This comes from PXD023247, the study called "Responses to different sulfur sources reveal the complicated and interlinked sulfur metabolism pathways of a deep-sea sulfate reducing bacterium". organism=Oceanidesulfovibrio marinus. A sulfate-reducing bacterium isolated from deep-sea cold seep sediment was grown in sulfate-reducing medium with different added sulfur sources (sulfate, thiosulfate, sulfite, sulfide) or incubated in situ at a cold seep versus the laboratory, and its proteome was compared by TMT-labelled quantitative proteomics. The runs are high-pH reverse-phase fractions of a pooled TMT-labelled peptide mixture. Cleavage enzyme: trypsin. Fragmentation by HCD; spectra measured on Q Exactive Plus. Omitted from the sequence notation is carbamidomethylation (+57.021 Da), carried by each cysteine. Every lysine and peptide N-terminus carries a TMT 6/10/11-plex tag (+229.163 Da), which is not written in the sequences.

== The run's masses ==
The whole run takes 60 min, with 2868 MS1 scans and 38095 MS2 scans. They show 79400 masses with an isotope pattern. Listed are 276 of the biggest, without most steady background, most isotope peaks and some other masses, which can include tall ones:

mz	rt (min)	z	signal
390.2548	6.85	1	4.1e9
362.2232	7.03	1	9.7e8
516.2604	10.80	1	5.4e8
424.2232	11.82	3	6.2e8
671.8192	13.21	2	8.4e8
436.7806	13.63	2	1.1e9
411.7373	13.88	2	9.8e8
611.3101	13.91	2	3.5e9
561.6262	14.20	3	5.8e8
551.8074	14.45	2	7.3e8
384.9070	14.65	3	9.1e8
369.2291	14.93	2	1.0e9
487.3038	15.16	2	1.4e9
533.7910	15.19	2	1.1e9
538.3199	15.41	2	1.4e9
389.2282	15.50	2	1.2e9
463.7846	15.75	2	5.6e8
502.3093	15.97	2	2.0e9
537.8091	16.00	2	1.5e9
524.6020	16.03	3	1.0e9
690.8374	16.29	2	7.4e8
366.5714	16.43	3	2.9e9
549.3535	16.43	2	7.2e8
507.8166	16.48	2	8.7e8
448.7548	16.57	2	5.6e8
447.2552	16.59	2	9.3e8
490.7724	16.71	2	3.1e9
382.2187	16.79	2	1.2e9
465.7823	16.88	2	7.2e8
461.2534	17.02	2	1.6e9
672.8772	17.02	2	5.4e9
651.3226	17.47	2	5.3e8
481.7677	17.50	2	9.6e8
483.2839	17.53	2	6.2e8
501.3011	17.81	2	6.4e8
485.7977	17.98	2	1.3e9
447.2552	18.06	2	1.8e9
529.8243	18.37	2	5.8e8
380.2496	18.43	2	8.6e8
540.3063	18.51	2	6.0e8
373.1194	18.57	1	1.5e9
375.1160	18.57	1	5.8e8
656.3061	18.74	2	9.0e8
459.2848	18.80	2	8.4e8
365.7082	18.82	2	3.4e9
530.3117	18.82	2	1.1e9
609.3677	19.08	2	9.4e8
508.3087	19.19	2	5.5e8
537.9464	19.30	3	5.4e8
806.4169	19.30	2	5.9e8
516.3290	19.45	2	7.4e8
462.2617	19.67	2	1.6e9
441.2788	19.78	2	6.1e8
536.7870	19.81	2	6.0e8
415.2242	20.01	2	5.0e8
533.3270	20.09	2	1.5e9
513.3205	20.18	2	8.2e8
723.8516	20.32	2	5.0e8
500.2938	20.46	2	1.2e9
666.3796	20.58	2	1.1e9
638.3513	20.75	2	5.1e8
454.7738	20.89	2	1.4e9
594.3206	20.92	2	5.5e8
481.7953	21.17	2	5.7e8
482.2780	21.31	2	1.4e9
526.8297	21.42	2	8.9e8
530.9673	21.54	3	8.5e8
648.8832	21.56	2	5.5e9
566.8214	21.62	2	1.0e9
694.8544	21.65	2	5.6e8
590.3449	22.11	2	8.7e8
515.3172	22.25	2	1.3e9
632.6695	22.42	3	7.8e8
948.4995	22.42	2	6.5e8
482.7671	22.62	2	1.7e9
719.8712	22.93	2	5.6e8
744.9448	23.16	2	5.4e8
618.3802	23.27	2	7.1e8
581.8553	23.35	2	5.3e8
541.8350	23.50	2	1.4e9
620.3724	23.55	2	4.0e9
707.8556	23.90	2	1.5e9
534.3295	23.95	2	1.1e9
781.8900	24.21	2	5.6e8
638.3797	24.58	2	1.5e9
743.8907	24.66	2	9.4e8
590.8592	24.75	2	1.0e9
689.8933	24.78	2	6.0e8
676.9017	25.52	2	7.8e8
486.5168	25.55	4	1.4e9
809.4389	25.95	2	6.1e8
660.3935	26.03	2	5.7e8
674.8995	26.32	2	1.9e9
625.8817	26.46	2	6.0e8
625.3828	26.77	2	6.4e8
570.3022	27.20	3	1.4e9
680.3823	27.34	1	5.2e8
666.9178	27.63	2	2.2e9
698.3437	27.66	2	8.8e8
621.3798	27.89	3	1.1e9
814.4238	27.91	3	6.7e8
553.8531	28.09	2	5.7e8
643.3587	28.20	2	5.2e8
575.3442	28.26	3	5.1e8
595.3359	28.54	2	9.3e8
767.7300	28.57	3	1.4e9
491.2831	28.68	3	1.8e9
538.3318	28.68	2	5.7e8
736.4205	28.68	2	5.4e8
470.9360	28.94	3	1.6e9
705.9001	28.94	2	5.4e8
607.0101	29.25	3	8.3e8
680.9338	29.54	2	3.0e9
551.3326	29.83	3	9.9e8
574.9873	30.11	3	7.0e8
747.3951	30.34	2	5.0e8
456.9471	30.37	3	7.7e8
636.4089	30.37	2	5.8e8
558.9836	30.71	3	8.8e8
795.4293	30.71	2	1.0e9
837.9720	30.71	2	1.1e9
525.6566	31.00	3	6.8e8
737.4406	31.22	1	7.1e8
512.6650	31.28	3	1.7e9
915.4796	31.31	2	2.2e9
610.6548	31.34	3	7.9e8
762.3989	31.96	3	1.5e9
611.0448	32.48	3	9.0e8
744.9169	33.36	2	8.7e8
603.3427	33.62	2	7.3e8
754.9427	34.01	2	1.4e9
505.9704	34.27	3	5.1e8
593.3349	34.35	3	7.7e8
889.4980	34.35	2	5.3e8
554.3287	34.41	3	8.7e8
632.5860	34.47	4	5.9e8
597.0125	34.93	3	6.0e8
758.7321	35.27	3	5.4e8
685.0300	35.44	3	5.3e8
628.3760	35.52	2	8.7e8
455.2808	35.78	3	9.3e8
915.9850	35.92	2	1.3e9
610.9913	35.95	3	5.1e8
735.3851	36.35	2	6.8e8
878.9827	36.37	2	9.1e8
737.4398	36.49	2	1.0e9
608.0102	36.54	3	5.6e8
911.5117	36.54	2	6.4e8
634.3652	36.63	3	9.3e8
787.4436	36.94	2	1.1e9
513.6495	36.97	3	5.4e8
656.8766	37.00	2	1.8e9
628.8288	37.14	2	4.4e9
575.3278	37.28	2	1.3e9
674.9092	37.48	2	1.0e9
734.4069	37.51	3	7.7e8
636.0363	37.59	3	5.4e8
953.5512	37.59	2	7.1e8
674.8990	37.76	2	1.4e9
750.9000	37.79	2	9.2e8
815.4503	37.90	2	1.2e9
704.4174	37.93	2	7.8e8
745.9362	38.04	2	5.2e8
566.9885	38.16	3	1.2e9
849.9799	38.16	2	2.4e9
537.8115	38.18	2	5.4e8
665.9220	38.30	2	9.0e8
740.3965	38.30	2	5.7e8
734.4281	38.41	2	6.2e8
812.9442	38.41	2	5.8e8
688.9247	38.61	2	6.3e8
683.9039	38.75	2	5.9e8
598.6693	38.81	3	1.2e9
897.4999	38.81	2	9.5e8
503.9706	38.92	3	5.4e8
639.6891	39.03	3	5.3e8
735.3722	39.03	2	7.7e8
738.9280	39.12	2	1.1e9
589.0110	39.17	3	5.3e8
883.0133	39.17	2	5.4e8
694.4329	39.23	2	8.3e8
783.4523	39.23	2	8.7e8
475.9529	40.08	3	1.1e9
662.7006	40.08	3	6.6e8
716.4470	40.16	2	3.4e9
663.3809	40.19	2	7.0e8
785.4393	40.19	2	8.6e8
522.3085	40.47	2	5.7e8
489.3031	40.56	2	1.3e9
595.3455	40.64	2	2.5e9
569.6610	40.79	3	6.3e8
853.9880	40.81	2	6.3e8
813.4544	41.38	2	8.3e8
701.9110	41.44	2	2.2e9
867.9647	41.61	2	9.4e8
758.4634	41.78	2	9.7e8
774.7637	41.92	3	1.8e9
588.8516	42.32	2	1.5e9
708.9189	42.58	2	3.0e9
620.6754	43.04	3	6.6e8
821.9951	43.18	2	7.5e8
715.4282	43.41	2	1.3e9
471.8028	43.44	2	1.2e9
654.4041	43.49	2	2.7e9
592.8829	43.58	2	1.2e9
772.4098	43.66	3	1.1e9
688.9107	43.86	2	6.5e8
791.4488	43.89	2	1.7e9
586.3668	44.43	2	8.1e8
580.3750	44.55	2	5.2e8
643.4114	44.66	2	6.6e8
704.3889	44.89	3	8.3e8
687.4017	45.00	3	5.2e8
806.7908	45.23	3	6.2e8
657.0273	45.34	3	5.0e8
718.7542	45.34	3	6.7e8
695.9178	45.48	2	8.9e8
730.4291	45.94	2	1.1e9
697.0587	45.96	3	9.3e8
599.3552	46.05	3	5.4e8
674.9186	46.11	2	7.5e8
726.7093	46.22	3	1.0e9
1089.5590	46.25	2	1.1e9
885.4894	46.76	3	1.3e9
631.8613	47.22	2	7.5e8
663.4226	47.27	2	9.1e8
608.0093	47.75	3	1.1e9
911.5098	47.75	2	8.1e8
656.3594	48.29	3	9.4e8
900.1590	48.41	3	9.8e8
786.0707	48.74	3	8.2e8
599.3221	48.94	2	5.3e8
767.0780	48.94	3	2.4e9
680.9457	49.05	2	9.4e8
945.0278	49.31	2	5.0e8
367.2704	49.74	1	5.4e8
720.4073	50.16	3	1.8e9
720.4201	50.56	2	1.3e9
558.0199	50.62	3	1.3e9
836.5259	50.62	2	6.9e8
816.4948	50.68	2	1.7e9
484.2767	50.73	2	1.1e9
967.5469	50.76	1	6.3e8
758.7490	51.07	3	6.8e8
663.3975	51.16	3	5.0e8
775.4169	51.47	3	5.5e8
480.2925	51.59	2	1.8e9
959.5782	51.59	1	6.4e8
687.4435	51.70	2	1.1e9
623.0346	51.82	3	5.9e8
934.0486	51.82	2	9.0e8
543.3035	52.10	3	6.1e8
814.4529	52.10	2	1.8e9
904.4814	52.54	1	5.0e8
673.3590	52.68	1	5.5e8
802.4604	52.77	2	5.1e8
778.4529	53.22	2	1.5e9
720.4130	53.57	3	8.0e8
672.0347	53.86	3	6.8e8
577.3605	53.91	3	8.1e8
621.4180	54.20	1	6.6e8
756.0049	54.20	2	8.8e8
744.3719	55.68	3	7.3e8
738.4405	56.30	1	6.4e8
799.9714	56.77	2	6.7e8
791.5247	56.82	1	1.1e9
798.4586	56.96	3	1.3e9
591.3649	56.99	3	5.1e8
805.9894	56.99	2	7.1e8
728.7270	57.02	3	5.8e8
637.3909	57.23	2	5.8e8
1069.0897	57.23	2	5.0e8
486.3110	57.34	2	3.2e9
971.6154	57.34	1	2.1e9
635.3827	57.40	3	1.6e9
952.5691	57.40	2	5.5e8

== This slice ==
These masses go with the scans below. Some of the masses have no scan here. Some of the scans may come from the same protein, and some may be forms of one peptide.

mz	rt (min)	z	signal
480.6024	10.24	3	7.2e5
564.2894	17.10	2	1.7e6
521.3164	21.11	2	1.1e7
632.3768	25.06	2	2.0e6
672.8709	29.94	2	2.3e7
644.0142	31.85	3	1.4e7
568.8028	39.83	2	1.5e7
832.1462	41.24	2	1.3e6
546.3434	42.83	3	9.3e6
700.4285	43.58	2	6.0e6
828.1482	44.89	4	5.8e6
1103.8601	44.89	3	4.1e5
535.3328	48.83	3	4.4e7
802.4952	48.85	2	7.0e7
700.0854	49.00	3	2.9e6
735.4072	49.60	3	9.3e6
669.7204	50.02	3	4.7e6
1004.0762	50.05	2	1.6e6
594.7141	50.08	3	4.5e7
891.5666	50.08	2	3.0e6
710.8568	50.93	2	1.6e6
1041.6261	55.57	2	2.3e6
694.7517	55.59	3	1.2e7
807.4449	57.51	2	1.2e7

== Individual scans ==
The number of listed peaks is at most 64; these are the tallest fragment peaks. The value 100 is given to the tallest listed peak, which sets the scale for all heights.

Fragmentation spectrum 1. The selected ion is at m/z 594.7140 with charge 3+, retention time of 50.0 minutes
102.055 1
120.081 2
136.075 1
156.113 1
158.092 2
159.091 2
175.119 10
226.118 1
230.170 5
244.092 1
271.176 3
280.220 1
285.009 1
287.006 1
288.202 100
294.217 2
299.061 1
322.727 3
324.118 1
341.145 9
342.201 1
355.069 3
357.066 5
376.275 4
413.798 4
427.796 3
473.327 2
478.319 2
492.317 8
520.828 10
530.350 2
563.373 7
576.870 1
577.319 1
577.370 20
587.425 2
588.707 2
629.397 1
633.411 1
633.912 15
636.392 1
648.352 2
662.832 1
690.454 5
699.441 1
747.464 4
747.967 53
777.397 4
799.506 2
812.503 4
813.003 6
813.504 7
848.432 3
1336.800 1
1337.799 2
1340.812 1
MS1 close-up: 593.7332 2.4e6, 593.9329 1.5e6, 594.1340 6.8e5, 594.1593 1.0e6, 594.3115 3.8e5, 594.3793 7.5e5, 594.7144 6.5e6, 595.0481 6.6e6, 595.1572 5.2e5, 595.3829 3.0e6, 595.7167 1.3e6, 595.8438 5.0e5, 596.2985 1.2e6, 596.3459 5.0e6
Leading candidate: KGPLEGIILDLR, probability 99%
Matched peaks: y2 288.202; b10++ 747.967; b7++ 577.370; b8++ 633.912; y1 175.119; b6++ 520.828; b5++ 492.317; cleaved tag 230.170; b9++ 690.454; b4++ 427.796; y2-NH3 271.176; b2++ 322.727; y7 799.506; y1-NH3 158.092; b1++ 294.217; p-H2O+++ 588.707; b1 587.425; y5 629.397; immonium E 102.055; int ILD 342.201

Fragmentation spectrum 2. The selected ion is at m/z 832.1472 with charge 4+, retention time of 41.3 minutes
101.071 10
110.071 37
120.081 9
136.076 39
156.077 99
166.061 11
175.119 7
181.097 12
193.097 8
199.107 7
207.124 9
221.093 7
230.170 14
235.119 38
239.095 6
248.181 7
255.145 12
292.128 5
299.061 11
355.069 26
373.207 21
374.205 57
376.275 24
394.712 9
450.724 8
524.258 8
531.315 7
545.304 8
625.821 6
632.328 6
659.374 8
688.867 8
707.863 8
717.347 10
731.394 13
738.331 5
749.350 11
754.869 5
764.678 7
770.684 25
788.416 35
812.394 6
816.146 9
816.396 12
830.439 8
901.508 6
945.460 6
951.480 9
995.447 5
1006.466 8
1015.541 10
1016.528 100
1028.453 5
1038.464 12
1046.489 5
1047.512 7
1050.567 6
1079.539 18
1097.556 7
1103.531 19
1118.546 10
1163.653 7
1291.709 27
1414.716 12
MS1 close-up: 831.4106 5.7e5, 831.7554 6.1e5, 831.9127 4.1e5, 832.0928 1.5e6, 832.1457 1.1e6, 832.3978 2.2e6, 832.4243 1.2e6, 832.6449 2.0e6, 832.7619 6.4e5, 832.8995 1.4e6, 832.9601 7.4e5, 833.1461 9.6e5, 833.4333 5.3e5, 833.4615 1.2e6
Leading candidate: GMLQELDPHSAYMDKEEFSEM[Oxidation]QVH, probability 85%
Matched peaks: b7 1016.528; y1 156.077; immonium Y 136.076; int PH 235.119; immonium H 110.071; b5 788.416; y17+++ 770.684; b15-NH3++ 1079.539; cleaved tag 230.170; p-CH4SO++++ 13C 816.396; y2 255.145; y15++ 1038.464; immonium Q 101.071; p-CH4SO++++ 816.146; immonium F 120.081; int PH-CO 207.124; y15-CH4SO++ 1006.466; b4 659.374; b3 531.315; b6 901.508; b9++ 625.821; y16+++ 738.331; y10++ 754.869

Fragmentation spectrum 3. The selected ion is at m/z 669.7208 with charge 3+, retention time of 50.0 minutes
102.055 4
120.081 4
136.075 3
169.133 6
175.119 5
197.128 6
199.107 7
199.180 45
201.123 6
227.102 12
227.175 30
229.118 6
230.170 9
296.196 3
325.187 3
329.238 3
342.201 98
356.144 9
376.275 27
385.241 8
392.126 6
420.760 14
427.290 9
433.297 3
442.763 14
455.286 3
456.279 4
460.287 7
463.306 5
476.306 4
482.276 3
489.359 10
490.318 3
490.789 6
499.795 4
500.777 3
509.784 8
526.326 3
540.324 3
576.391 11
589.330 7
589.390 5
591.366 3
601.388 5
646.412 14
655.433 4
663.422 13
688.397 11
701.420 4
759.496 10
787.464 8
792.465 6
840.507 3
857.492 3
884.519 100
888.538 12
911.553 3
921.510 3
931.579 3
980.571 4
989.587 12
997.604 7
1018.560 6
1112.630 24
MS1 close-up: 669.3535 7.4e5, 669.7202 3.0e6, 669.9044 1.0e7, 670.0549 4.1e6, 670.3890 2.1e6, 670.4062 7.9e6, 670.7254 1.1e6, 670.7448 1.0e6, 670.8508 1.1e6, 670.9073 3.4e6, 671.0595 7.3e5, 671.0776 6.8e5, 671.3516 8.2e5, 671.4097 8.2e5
Leading candidate: VFLGIETPEESSLK, probability 99%
Matched peaks: y1 376.275; b4 646.412; y4 663.422; b6 888.538; b7 989.587; y3 576.391; y2 489.359; b5 759.496; int PEE 356.144; cleaved tag 230.170; y7++ 509.784; y7 1018.560; y5 792.465; b3 589.390; immonium E 102.055; immonium F 120.081; b2 476.306; y7-H2O++ 500.777; b1 329.238; y6 921.510

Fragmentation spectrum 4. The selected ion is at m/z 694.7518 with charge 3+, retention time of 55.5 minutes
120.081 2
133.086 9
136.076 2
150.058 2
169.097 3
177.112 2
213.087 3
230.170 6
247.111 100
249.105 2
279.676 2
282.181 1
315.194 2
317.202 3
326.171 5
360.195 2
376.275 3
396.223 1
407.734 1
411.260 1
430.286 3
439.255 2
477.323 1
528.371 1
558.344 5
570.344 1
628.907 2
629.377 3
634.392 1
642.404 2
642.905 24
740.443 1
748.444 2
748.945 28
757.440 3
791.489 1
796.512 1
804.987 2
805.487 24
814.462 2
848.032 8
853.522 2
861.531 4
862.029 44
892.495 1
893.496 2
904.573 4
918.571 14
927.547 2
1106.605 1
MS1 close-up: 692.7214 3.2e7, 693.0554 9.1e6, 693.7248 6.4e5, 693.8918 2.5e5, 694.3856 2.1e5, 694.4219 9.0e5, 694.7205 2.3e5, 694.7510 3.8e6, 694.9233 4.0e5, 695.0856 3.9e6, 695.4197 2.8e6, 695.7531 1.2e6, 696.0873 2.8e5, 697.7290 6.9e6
Leading candidate: SIQAQGIKPDLLIPM, probability 99%
Matched peaks: y2 247.111; b12++ 862.029; b10++ 748.945; b11++ 805.487; b8++ 642.905; b13++ 918.571; cleaved tag 230.170; b3 558.344; int PDL 326.171; b2 430.286; b4 629.377; b5 757.440; int PD 213.087; b1 317.202; int PDLL 439.255; b6 814.462; b12-NH3++ 853.522; b7 927.547; y3 360.195; y1 150.058; int GIK 528.371; int KPD 570.344; b8-NH3++ 634.392

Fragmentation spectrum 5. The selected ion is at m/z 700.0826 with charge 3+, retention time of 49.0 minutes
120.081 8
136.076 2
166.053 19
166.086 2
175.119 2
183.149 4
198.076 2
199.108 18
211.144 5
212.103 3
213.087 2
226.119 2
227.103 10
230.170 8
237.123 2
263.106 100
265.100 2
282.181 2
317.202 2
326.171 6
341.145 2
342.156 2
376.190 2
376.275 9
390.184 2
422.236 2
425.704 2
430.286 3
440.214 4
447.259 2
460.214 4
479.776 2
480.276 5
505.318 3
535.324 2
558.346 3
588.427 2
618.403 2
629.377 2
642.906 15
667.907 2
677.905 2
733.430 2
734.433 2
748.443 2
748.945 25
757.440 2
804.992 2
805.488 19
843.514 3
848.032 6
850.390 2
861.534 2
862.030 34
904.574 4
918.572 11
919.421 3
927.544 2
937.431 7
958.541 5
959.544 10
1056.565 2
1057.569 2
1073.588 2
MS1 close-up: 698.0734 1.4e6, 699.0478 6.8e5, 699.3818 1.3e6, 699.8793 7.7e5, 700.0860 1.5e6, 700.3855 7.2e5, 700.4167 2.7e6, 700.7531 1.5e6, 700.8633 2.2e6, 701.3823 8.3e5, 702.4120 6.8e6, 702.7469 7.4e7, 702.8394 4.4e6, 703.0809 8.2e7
Against scan 4, the neutral mass is about 15.99 Da heavier. Recurring here: that scan's b4, b5, b7, b8++, b10++, b11++, b12++ and b13++. Moved by the same mass: scan 4's y1 to 166.053, y2 to 263.106, y3 to 376.190.
Leading candidate: SIQAQGIKPDLLIPM[Oxidation], probability 98%
Matched peaks: y2 263.106; b12++ 862.030; b10++ 748.945; b11++ 805.488; y1 166.053; y2-CH4SO 199.108; b8++ 642.906; b13++ 918.572; cleaved tag 230.170; int PDL 326.171; int IP 211.144; int IP-CO 183.149; b3 558.346; b2 430.286; b1 317.202; y3 376.190; b5 757.440; b7 927.544; b4 629.377; int PD 213.087

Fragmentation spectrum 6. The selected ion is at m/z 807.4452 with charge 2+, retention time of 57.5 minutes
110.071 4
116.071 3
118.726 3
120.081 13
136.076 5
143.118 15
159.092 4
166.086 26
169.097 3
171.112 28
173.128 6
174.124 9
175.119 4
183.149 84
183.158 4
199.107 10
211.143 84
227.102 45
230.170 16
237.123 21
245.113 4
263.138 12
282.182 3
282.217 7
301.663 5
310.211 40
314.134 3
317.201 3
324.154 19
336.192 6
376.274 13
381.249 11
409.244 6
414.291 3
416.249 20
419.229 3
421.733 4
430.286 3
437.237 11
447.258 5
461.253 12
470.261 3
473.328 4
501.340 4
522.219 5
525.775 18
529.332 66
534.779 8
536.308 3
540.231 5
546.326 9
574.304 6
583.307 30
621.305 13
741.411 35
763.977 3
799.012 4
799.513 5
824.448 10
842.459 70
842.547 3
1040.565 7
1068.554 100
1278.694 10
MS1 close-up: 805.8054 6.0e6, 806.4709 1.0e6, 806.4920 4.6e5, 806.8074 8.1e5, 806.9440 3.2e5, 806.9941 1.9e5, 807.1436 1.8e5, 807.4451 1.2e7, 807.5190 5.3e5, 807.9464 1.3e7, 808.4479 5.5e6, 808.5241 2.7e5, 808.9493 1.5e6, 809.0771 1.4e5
Leading candidate: WLPDTPEPIVAF, probability 99%
Matched peaks: b7 1068.554; b5 842.459; b2 529.332; int PIV 310.211; b4 741.411; y1 166.086; y2 237.123; b1 416.249; int PEP 324.154; cleaved tag 230.170; immonium F 120.081; int PIVA 381.249; int PEPI 437.237; b9 1278.694; b5-H2O 824.448; y5 546.326; a7 1040.565; y3 336.192; int PDTPE 540.231; immonium W 159.092; a2 501.340; int PEPIV 536.308; int PDT 314.134

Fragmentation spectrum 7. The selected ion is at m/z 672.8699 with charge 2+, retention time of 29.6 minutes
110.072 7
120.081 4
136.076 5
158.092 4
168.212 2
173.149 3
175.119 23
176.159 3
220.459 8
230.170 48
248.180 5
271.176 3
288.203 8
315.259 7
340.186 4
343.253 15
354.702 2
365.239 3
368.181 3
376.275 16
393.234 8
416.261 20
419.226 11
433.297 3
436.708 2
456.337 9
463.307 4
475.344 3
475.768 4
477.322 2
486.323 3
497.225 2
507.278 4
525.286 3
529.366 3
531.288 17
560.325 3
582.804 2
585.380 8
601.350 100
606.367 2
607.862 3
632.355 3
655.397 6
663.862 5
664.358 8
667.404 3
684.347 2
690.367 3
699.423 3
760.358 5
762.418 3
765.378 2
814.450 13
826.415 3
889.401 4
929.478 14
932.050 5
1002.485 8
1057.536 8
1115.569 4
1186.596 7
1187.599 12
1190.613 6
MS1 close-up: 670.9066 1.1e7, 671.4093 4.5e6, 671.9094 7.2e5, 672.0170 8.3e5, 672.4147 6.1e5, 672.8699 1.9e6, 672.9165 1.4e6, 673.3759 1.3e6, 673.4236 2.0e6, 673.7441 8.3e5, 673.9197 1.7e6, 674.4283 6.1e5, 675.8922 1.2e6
Leading candidate: LLENDN[Deamidated]QLR, probability 99%
Matched peaks: cleaved tag 230.170; y1 175.119; y3 416.261; y4 531.288; b1 343.253; b6 929.478; b5 814.450; b2 456.337; p-NH3++ 664.358; b7 1057.536; y2 288.203; b3 585.380; y8 1002.485; a1 315.259; y6 760.358; p-H2O++ 663.862; y1-NH3 158.092; y7 889.401; b4 699.423; y2-NH3 271.176

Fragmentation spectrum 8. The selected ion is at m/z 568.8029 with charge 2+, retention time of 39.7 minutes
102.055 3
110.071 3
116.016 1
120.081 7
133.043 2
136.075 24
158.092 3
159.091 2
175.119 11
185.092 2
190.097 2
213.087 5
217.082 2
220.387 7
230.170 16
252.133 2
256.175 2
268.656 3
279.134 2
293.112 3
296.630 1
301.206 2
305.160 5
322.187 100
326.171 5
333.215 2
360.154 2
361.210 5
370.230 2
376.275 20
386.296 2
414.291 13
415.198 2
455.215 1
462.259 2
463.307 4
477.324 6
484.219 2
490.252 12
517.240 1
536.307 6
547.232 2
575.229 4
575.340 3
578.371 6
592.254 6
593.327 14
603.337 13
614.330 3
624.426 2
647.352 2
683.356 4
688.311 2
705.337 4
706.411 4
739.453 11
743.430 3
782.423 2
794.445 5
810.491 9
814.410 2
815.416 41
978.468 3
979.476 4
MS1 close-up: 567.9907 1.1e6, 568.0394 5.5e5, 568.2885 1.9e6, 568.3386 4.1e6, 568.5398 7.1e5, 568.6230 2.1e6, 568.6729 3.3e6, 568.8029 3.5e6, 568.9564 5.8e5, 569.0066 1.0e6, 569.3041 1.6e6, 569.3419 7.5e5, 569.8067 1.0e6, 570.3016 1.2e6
Leading candidate: MELPDFR, probability 85%
Matched peaks: y2 322.187; b5 815.416; cleaved tag 230.170; b3 603.337; b2 490.252; y1 175.119; immonium F 120.081; b1 361.210; int PD 213.087; int LPD 326.171; y2-NH3 305.160; y1-NH3 158.092; a3 575.340; immonium E 102.055; int PDF 360.154; a2 462.259; a1 333.215; y5 647.352; int PD-CO 185.092; int ELPD 455.215; y4-NH3 517.240

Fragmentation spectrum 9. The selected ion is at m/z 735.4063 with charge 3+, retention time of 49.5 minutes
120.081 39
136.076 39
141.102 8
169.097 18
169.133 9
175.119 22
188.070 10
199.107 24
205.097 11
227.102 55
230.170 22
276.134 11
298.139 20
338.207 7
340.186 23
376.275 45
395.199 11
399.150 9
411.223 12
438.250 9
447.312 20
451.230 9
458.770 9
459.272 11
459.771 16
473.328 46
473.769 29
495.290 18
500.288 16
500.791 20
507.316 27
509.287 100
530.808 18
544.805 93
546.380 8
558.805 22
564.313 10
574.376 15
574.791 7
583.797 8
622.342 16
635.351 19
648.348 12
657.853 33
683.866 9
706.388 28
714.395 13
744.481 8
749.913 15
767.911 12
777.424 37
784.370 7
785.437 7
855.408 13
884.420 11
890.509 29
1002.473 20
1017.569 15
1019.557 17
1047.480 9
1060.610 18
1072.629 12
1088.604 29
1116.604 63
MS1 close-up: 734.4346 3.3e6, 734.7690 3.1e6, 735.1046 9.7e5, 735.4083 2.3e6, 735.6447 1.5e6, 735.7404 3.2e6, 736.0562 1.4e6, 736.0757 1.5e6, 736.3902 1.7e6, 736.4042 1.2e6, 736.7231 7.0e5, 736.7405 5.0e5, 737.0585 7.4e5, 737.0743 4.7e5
Leading candidate: RPSFTGAAAPELAAALFER, probability 99%
Matched peaks: b8++ 509.287; b9++ 544.805; y10 1116.604; int PE 227.102; immonium F 120.081; y7 777.424; b11++ 657.853; y8 890.509; b9 1088.604; b7++ 473.769; y6 706.388; int PE-CO 199.107; int PEL 340.186; cleaved tag 230.170; y10++ 558.805; y1 175.119; int APE 298.139; y5 635.351; int AP 169.097; a9 1060.610; y9 1019.557; b8 1017.569; b13++ 749.913; b12++ 714.395; int APEL 411.223; y4 564.313; b6++ 438.250; y3 451.230; int AP-CO 141.102; b14++ 785.437

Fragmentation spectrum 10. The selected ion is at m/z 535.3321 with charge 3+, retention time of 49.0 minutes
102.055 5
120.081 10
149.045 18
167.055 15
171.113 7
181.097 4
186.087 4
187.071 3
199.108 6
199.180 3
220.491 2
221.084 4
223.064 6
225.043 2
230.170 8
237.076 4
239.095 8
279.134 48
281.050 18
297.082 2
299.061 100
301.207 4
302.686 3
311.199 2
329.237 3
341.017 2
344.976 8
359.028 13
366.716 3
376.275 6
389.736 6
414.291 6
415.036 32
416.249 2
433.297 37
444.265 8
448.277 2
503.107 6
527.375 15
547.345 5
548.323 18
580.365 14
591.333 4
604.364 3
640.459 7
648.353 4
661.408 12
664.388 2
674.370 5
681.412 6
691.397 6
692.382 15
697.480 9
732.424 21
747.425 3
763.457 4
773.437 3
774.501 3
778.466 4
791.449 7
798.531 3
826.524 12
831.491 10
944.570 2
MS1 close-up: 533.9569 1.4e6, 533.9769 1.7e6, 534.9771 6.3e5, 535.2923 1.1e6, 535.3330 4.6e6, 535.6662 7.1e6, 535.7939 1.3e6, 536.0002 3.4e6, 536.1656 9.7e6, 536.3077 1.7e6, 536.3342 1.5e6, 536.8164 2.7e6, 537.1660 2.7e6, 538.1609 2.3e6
Leading candidate: ALLIGEPTFGK, probability 99%
Matched peaks: y2 433.297; b3 527.375; y3 580.365; b6 826.524; immonium F 120.081; b5 697.480; cleaved tag 230.170; b4 640.459; y1 376.275; y5++ 389.736; b2 414.291; y4 681.412; immonium E 102.055; y5 778.466; b1 301.207; a6 798.531; y4-NH3 664.388

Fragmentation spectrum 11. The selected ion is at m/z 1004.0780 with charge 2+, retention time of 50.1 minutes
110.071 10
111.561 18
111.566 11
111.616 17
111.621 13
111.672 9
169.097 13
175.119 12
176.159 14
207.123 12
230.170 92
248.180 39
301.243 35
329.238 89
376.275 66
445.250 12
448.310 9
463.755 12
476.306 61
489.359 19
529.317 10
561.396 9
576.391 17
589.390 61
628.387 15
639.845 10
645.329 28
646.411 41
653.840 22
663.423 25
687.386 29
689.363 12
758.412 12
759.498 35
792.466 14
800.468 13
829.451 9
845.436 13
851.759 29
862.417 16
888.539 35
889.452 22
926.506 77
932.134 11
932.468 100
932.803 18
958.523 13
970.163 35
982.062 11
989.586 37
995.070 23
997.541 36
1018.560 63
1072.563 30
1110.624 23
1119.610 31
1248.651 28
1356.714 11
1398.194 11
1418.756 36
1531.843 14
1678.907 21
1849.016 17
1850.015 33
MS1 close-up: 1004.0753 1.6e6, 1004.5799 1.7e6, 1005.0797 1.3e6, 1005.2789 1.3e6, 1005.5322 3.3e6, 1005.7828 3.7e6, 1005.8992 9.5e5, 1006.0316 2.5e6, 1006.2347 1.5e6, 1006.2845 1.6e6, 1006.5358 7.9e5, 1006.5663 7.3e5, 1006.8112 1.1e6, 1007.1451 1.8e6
The same neutral mass as scan 3, at another charge and at about the same time. Recurring here: that scan's b6, b7, y1, y2, y3, y4, y5 and y7.
Leading candidate: VFLGIETPEESSLK, probability 99%
Matched peaks: cleaved tag 230.170; b1 329.238; y1 376.275; y7 1018.560; b2 476.306; b3 589.390; b4 646.411; b7 989.586; y11 1418.756; b6 888.539; b5 759.498; a1 301.243; y8 1119.610; y9 1248.651; y4 663.423; p-H2O++ 995.070; y13 1678.907; y2 489.359; y3 576.391; y12 1531.843; y5 792.466; a2 448.310; a3 561.396

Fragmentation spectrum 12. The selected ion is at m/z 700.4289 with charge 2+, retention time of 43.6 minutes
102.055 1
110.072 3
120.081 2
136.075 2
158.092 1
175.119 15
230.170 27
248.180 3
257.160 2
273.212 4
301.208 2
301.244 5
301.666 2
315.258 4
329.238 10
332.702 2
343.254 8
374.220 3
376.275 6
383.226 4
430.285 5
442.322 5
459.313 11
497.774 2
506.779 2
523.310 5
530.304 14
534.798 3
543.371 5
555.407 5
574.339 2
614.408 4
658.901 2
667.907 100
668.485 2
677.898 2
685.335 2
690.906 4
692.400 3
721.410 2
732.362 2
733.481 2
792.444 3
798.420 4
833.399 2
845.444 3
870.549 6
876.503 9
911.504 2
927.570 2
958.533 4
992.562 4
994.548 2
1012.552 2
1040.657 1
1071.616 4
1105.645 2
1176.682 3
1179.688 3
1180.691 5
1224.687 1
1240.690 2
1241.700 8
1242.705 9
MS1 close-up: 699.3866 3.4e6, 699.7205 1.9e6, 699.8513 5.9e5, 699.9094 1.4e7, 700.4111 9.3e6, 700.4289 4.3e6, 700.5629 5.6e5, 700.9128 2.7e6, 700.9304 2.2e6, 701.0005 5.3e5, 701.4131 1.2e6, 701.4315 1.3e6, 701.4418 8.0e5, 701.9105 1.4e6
Leading candidate: VILISDGLANR, probability 99%
Matched peaks: cleaved tag 230.170; y1 175.119; y5 530.304; b1 329.238; b6 870.549; b2 442.322; b3 555.407; a1 301.244; y10 1071.616; y9 958.533; y8 845.444; y7 732.362; b4 668.485; b7 927.570; b8 1040.657; y1-NH3 158.092

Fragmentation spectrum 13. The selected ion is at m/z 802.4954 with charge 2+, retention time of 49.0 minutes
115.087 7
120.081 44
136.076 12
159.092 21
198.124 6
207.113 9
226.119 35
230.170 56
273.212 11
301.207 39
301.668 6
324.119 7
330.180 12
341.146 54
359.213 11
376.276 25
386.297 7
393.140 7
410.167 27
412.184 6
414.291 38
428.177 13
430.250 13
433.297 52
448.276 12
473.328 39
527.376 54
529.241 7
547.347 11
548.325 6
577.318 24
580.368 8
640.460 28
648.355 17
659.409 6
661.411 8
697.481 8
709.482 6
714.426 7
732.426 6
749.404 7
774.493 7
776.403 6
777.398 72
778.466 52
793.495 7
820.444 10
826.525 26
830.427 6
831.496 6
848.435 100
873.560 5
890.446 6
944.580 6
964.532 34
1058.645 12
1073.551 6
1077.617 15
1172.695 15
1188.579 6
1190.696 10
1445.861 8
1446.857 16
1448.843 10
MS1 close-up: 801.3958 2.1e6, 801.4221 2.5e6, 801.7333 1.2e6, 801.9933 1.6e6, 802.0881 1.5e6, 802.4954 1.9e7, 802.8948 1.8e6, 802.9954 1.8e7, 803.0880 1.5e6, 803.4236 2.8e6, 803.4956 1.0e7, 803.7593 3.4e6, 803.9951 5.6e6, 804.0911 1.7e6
Same neutral mass as scan 10, at another charge and at about the same time. The peaks in common include scan 10's b3, b4, b5, b6, y1, y2, y3 and y5.
Leading candidate: ALLIGEPTFGK, probability 99%
Matched peaks: cleaved tag 230.170; b3 527.376; y5 778.466; y2 433.297; immonium F 120.081; b1 301.207; b2 414.291; y7 964.532; b4 640.460; b6 826.525; y1 376.276; y8 1077.617; y9-H2O 1172.695; a1 273.212; y9 1190.696; b5 697.481; y3 580.368; p-H2O++ 793.495; a2 386.297

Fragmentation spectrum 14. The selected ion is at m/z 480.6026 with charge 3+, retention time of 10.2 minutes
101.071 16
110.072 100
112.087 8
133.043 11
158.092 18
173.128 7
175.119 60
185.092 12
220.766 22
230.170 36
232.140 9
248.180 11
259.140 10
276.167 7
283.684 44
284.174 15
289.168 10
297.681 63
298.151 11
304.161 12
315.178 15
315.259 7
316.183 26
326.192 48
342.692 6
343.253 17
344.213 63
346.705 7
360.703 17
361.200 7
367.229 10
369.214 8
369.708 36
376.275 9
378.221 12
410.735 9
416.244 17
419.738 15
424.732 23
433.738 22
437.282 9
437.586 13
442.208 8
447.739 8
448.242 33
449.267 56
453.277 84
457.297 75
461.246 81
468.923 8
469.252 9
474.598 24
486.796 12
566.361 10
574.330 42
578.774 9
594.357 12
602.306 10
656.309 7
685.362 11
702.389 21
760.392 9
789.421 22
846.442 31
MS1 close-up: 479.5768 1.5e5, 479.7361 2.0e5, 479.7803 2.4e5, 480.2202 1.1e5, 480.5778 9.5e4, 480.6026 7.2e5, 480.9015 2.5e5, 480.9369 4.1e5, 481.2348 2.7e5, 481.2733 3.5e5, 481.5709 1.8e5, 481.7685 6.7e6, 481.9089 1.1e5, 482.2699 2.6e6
Leading candidate: INHGSQIGQTR, probability 99%
Matched peaks: immonium H 110.072; y4 461.246; b2 457.297; b3++ 297.681; y1 175.119; b4++ 326.192; y5 574.330; b5++ 369.708; cleaved tag 230.170; y8 846.442; p-H2O+++ 474.598; b6-H2O++ 424.732; b6++ 433.738; y7 789.421; y6 702.389; y1-NH3 158.092; b5-H2O++ 360.703; b1 343.253; immonium Q 101.071; b3 594.357; y6-NH3 685.362; b3-NH3++ 289.168; a3 566.361; y2-NH3 259.140; immonium R-NH3 112.087; a1 315.259; y2 276.167; y6-H2O++ 342.692

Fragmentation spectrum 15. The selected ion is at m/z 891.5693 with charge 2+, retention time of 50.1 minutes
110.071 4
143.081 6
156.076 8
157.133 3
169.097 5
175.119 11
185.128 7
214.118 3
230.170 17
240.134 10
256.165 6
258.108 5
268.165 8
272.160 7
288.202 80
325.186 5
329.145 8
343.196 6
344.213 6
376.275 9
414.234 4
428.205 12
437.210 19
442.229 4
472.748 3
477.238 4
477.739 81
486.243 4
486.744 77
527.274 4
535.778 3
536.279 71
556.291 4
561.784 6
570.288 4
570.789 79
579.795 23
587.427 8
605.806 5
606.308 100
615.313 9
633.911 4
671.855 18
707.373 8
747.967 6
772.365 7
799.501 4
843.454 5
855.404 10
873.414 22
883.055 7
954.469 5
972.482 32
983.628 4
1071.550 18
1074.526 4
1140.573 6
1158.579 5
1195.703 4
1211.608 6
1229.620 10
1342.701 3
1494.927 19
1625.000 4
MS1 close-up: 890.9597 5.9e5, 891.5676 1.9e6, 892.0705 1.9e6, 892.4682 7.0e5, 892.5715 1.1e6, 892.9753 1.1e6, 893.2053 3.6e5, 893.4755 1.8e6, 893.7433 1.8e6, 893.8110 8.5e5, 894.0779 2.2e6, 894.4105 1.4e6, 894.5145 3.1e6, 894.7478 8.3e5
Same neutral mass as scan 1, in a different charge state and at about the same time. The peaks in common include scan 1's b1, b8++, b10++, y1, y2 and y7.
Leading candidate: KGPLEGIILDLR, probability 90%
Matched peaks: y2 288.202; b10 1494.927; cleaved tag 230.170; y1 175.119; b1 587.427; p-NH3++ 883.055; b10++ 747.967; y7 799.501; b5 983.628; y11 1195.703; b8++ 633.911

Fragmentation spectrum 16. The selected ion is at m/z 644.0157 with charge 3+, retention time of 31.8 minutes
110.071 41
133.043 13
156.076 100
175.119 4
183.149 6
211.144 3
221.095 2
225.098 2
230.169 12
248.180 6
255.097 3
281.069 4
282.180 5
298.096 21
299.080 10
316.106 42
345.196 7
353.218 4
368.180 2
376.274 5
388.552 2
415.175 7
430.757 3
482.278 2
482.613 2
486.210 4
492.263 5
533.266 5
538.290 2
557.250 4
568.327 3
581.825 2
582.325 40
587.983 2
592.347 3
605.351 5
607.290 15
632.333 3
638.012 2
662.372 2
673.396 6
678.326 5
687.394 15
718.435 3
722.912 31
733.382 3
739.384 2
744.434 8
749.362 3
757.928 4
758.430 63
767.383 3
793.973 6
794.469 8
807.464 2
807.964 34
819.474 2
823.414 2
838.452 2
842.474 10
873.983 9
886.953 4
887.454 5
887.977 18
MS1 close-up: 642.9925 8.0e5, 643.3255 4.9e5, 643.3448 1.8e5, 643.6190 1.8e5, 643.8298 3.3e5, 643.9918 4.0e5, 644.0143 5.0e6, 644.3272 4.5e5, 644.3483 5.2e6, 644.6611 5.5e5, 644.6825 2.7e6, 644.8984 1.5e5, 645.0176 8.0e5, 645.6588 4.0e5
Leading candidate: DFDAAGKPIAAVCH, probability 99%
Matched peaks: y1 156.076; b11++ 758.430; y2 316.106; immonium H 110.071; b7++ 582.325; b12++ 807.964; b10++ 722.912; y2-H2O 298.096; b13++ 887.977; b9++ 687.394; b3 607.290; immonium C(cam) 133.043; cleaved tag 230.169; y3 415.175; b1 345.196; int PI-CO 183.149; int PIA 282.180; b2 492.263; b4 678.326; y4 486.210; int PIAA 353.218; y5 557.250; y7 767.383; int PI 211.144; b5 749.362; y11++ 662.372; p-H2O+++ 638.012

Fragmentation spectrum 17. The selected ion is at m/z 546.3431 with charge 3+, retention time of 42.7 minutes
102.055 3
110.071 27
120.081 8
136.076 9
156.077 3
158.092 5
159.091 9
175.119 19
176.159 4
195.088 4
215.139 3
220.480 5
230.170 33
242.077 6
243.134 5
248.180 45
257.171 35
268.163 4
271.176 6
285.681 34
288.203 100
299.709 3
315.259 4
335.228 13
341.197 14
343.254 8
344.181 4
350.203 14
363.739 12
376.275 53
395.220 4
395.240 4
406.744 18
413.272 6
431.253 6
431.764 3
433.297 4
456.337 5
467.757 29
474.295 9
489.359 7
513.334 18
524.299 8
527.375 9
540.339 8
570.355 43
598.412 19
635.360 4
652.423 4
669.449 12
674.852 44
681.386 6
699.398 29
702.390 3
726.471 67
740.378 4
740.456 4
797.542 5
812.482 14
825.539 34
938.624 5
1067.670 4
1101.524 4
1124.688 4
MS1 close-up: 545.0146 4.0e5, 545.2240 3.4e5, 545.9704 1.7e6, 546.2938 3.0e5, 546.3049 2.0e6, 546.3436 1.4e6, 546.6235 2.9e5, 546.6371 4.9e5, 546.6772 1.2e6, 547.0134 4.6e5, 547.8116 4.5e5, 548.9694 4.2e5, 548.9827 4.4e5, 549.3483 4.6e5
Leading candidate: ILAAAGVLEGHK, probability 99%
Matched peaks: b6 726.471; y1 376.275; y3 570.355; y2++ 257.171; b7 825.539; y3++ 285.681; cleaved tag 230.170; y4 699.398; immonium H 110.071; b4 598.412; y2 513.334; y5++ 406.744; y5 812.482; y4++ 350.203; y4-H2O++ 341.197; b5 669.449; b3 527.375; p-H2O+++ 540.339; b1 343.254; y4-H2O 681.386; b8 938.624; int LE 243.134; b2 456.337; a7 797.542; a1 315.259; int GH 195.088; b9 1067.670; b10 1124.688; immonium E 102.055; int LE-CO 215.139

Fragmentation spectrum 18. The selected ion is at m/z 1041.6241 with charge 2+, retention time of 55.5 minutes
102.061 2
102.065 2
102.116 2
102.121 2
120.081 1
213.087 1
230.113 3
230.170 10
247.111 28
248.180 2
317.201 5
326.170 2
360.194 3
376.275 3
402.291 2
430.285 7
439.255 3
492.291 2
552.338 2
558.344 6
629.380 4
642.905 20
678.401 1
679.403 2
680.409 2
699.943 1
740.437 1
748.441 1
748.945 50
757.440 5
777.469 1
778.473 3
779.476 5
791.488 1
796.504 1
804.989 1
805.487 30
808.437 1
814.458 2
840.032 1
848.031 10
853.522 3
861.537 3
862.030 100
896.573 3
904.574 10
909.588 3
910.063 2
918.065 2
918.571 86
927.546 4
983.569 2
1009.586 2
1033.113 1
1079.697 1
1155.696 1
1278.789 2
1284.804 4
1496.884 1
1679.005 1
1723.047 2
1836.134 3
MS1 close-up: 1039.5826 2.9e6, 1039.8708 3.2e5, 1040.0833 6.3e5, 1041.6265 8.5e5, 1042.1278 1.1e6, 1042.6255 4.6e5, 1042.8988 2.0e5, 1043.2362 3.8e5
The same neutral mass as scan 4, at another charge and at about the same time. Recurring here: that scan's b7, b8++, b10++, b11++, b12++, b13++, y2 and y3.
Leading candidate: SIQAQGIKPDLLIPM, probability 99%
Matched peaks: b12++ 862.030; b13++ 918.571; b10++ 748.945; b11++ 805.487; y2 247.111; b8++ 642.905; cleaved tag 230.170; b2 430.285; b3 558.344; b1 317.201; b5 757.440; b7 927.546; b8 1284.804; b4 629.380; y3 360.194; b13 1836.134; int PDLL 439.255; b12-NH3++ 853.522; b13-NH3++ 910.063; int PDL 326.170; a2 402.291; int PDLLI 552.338; b12 1723.047; b6 814.458; b10-NH3++ 740.437; y8 1155.696; b10 1496.884; p-NH3++ 1033.113; int PD 213.087

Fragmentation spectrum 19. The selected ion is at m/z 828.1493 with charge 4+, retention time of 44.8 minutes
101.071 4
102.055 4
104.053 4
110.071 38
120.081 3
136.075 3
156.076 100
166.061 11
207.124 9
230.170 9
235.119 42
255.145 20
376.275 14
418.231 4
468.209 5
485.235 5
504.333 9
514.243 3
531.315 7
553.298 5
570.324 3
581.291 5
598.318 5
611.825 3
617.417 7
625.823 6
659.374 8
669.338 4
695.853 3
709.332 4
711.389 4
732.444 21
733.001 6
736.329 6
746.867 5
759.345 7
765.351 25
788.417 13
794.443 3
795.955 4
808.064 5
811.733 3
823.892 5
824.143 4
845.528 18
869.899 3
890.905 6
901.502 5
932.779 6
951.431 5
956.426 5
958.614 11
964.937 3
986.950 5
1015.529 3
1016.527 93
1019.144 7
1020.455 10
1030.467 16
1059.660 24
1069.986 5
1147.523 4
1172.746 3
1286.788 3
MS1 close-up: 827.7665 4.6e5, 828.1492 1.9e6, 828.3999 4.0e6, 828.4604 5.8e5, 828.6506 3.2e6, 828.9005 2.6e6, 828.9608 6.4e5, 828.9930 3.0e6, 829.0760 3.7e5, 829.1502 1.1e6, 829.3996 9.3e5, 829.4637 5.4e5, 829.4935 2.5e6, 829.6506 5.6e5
Compared with scan 2, the neutral mass is about 15.99 Da lighter. The peaks in common include scan 2's b3, b4, b5, b6, b7, b9++, y1 and y2. Shifted by that mass, divided by the ion's charge: that scan's y10++ to 746.867, y15++ to 1030.467, y16+++ to 733.001, y17+++ to 765.351.
Leading candidate: GMLQELDPHSAYMDKEEFSEMQVH, probability 99%
Matched peaks: y1 156.076; b7 1016.527; int PH 235.119; immonium H 110.071; y17+++ 765.351; y2 255.145; y15++ 1030.467; b5 788.417; int PH-CO 207.124; cleaved tag 230.170; b4 659.374; b3 531.315; b22+++ 1019.144; b20+++ 932.779; y16+++ 733.001; b9++ 625.823; p-NH3++++ 823.892; y14++ 986.950; y10++ 746.867; b6 901.502; y13++ 951.431; b2 418.231; p-NH3++++ 13C 824.143; immonium Q 101.071; immonium M 104.053; b10++ 669.338; y17++ 1147.523; immonium E 102.055; b11-H2O++ 695.853; y4 514.243; immonium F 120.081; y12++ 869.899; immonium Y 136.075; b17+++ 811.733

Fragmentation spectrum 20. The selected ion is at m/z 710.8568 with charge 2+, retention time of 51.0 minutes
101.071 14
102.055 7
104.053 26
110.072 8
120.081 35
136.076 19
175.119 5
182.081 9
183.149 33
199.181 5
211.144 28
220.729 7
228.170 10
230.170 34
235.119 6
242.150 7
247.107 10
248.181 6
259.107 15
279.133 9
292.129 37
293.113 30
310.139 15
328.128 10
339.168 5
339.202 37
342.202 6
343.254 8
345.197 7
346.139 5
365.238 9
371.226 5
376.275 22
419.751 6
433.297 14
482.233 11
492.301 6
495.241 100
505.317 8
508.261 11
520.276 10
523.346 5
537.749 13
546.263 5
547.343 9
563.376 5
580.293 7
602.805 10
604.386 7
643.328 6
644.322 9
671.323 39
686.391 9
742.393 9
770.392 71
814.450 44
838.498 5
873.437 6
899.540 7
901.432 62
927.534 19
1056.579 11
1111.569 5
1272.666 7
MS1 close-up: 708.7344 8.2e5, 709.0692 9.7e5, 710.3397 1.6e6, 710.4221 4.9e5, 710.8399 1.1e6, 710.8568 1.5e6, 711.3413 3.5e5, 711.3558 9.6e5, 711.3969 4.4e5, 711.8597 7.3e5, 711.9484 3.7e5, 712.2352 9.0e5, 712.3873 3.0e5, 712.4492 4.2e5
Leading candidate: DYYVMPLQY, probability 99%
Matched peaks: b4 770.392; b5 901.432; b3 671.323; int PLQ 339.202; y2-H2O 292.129; cleaved tag 230.170; y2-NH3 293.113; immonium M 104.053; immonium Y 136.076; y2 310.139; immonium Q 101.071; b2 508.261; y4 520.276; y1 182.081; a4 742.393; b1 345.197; a5 873.437; a3 643.328; b7 1111.569

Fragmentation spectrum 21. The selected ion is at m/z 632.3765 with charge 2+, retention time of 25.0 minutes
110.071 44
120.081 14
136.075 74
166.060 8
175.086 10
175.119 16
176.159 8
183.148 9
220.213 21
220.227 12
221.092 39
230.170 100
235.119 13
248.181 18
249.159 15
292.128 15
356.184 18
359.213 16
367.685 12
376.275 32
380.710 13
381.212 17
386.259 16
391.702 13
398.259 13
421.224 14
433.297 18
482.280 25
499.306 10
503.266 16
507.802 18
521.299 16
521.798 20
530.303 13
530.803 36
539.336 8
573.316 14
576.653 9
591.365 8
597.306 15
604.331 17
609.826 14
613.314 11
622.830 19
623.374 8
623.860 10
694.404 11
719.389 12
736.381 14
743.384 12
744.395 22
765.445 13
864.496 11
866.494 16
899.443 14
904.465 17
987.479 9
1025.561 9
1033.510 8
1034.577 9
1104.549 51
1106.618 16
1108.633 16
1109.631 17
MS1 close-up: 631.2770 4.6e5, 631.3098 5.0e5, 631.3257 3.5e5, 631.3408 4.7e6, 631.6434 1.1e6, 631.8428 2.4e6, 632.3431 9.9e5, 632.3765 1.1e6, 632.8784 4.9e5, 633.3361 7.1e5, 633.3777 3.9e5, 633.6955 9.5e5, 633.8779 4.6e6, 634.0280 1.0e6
Leading candidate: PATAFNGK, probability 75%
Matched peaks: cleaved tag 230.170; y1 376.275; y2 433.297; y6 866.494; immonium F 120.081; b2 398.259; y5 765.445; y4 694.404; b3 499.306; p-NH3++ 623.860; p-H2O++ 623.374

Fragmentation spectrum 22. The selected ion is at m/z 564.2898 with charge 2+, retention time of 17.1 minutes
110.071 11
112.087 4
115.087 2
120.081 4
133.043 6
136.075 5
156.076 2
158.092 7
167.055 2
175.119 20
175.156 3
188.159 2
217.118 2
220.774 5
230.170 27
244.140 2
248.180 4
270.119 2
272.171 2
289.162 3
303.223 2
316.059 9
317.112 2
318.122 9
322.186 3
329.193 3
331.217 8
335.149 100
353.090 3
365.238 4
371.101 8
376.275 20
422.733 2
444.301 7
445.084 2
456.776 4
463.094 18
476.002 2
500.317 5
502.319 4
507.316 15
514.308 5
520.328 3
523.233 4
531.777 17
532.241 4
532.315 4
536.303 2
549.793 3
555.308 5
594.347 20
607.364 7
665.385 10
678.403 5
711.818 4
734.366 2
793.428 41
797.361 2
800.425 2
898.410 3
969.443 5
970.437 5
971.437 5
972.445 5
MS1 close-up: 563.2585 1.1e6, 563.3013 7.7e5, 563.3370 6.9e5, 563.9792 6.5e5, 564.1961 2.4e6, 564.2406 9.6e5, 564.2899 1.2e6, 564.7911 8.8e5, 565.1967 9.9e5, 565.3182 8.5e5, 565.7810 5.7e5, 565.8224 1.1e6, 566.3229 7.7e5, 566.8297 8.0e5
Leading candidate: TLYADCR, probability 98%
Matched peaks: y2 335.149; b5 793.428; cleaved tag 230.170; y1 175.119; y2-NH3 318.122; b1 331.217; b2 444.301; b3 607.364; y1-NH3 158.092; immonium C(cam) 133.043; b4 678.403; immonium Y 136.075; immonium R-NH3 112.087; y6 797.361; a1 303.223

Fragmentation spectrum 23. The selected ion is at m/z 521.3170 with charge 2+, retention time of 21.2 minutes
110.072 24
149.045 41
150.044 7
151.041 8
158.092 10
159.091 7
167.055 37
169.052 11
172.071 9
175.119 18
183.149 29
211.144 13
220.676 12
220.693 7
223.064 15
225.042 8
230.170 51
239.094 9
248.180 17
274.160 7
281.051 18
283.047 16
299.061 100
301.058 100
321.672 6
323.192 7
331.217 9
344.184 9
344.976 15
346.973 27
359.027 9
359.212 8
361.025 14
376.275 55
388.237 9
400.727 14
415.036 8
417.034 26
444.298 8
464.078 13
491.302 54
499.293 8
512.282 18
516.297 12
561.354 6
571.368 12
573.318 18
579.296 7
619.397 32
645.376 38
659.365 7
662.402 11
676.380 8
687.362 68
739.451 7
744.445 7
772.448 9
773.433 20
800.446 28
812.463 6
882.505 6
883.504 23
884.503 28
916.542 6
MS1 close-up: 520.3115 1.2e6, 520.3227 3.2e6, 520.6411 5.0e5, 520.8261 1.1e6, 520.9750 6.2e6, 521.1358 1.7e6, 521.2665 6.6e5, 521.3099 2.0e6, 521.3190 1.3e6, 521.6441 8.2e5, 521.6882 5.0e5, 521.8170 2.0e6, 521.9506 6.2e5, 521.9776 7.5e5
Leading candidate: EVLPAAGR, probability 90%
Matched peaks: cleaved tag 230.170; y1 175.119; b3 571.368; y1-NH3 158.092; a1 331.217; b1 359.212; b5 739.451

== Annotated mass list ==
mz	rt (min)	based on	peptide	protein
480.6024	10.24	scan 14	INHGSQIGQTR	Aminoglycoside phosphotransferase family protein (A0ABX6NIM5)
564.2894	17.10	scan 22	TLYADCR	dtd
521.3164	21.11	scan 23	EVLPAAGR	B12-binding domain-containing radical SAM protein (A0A6P1ZDG2)
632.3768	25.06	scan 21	PATAFNGK (uncertain)	Trk system potassium uptake protein TrkA (A0ABX6NCG1), if the peptide is right
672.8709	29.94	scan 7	LLENDN[Deamidated]QLR	S41 family peptidase (A0ABX6NFZ7)
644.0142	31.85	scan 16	DFDAAGKPIAAVCH	DJ-1/PfpI family protein (A0ABX6NGM7)
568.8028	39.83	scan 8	MELPDFR	Trk system potassium uptake protein TrkA (A0ABX6NCG1)
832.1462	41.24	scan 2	GMLQELDPHSAYMDKEEFSEM[Oxidation]QVH	S41 family peptidase (A0ABX6NFZ7)
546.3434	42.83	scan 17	ILAAAGVLEGHK	DJ-1/PfpI family protein (A0ABX6NGM7)
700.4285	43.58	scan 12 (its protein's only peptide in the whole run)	VILISDGLANR	VWA domain-containing protein (A0ABX6NJ75) (rests on one peptide)
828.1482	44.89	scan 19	GMLQELDPHSAYMDKEEFSEMQVH	S41 family peptidase (A0ABX6NFZ7)
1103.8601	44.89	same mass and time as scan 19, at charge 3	GMLQELDPHSAYMDKEEFSEMQVH	S41 family peptidase (A0ABX6NFZ7)
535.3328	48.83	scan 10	ALLIGEPTFGK	S41 family peptidase (A0ABX6NFZ7)
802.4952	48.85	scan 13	ALLIGEPTFGK	S41 family peptidase (A0ABX6NFZ7)
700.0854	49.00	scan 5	SIQAQGIKPDLLIPM[Oxidation]	S41 family peptidase (A0ABX6NFZ7)
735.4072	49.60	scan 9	RPSFTGAAAPELAAALFER	dtd
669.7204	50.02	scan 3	VFLGIETPEESSLK	B12-binding domain-containing radical SAM protein (A0A6P1ZDG2)
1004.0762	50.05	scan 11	VFLGIETPEESSLK	B12-binding domain-containing radical SAM protein (A0A6P1ZDG2)
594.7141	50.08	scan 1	KGPLEGIILDLR	S41 family peptidase (A0ABX6NFZ7)
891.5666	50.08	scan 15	KGPLEGIILDLR	S41 family peptidase (A0ABX6NFZ7)
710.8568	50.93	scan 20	DYYVMPLQY	B12-binding domain-containing radical SAM protein (A0A6P1ZDG2)
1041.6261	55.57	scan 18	SIQAQGIKPDLLIPM	S41 family peptidase (A0ABX6NFZ7)
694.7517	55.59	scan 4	SIQAQGIKPDLLIPM	S41 family peptidase (A0ABX6NFZ7)
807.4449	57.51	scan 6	WLPDTPEPIVAF	Aminoglycoside phosphotransferase family protein (A0ABX6NIM5)

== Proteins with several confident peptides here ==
- Scans 1, 2, 4, 5, 7, 10, 13, 15, 18 and 19: 5 peptides of S41 family peptidase (E8L03_06145, A0ABX6NFZ7). These scans cover residues 62-85, 216-227, 302-312, 341-355 and 395-403 of its 419 residues.
- Scans 3, 11, 20 and 23: 3 peptides of B12-binding domain-containing radical SAM protein (DQK91_16255, A0A6P1ZDG2). These scans cover residues 164-172, 277-290 and 505-512 of its 512 residues.
- Scans 6 and 14: 2 peptides of Aminoglycoside phosphotransferase family protein (E8L03_16440, A0ABX6NIM5). These scans cover residues 18-29 and 52-62 of its 356 residues.
- Scans 9 and 22: 2 peptides of D-aminoacyl-tRNA deacylase (dtd, A0A6M4XFB0). These scans cover residues 85-91 and 95-113 of its 155 residues.
- Scans 16 and 17: 2 peptides of DJ-1/PfpI family protein (E8L03_12615, A0ABX6NGM7). These scans cover residues 106-119 and 123-134 of its 189 residues.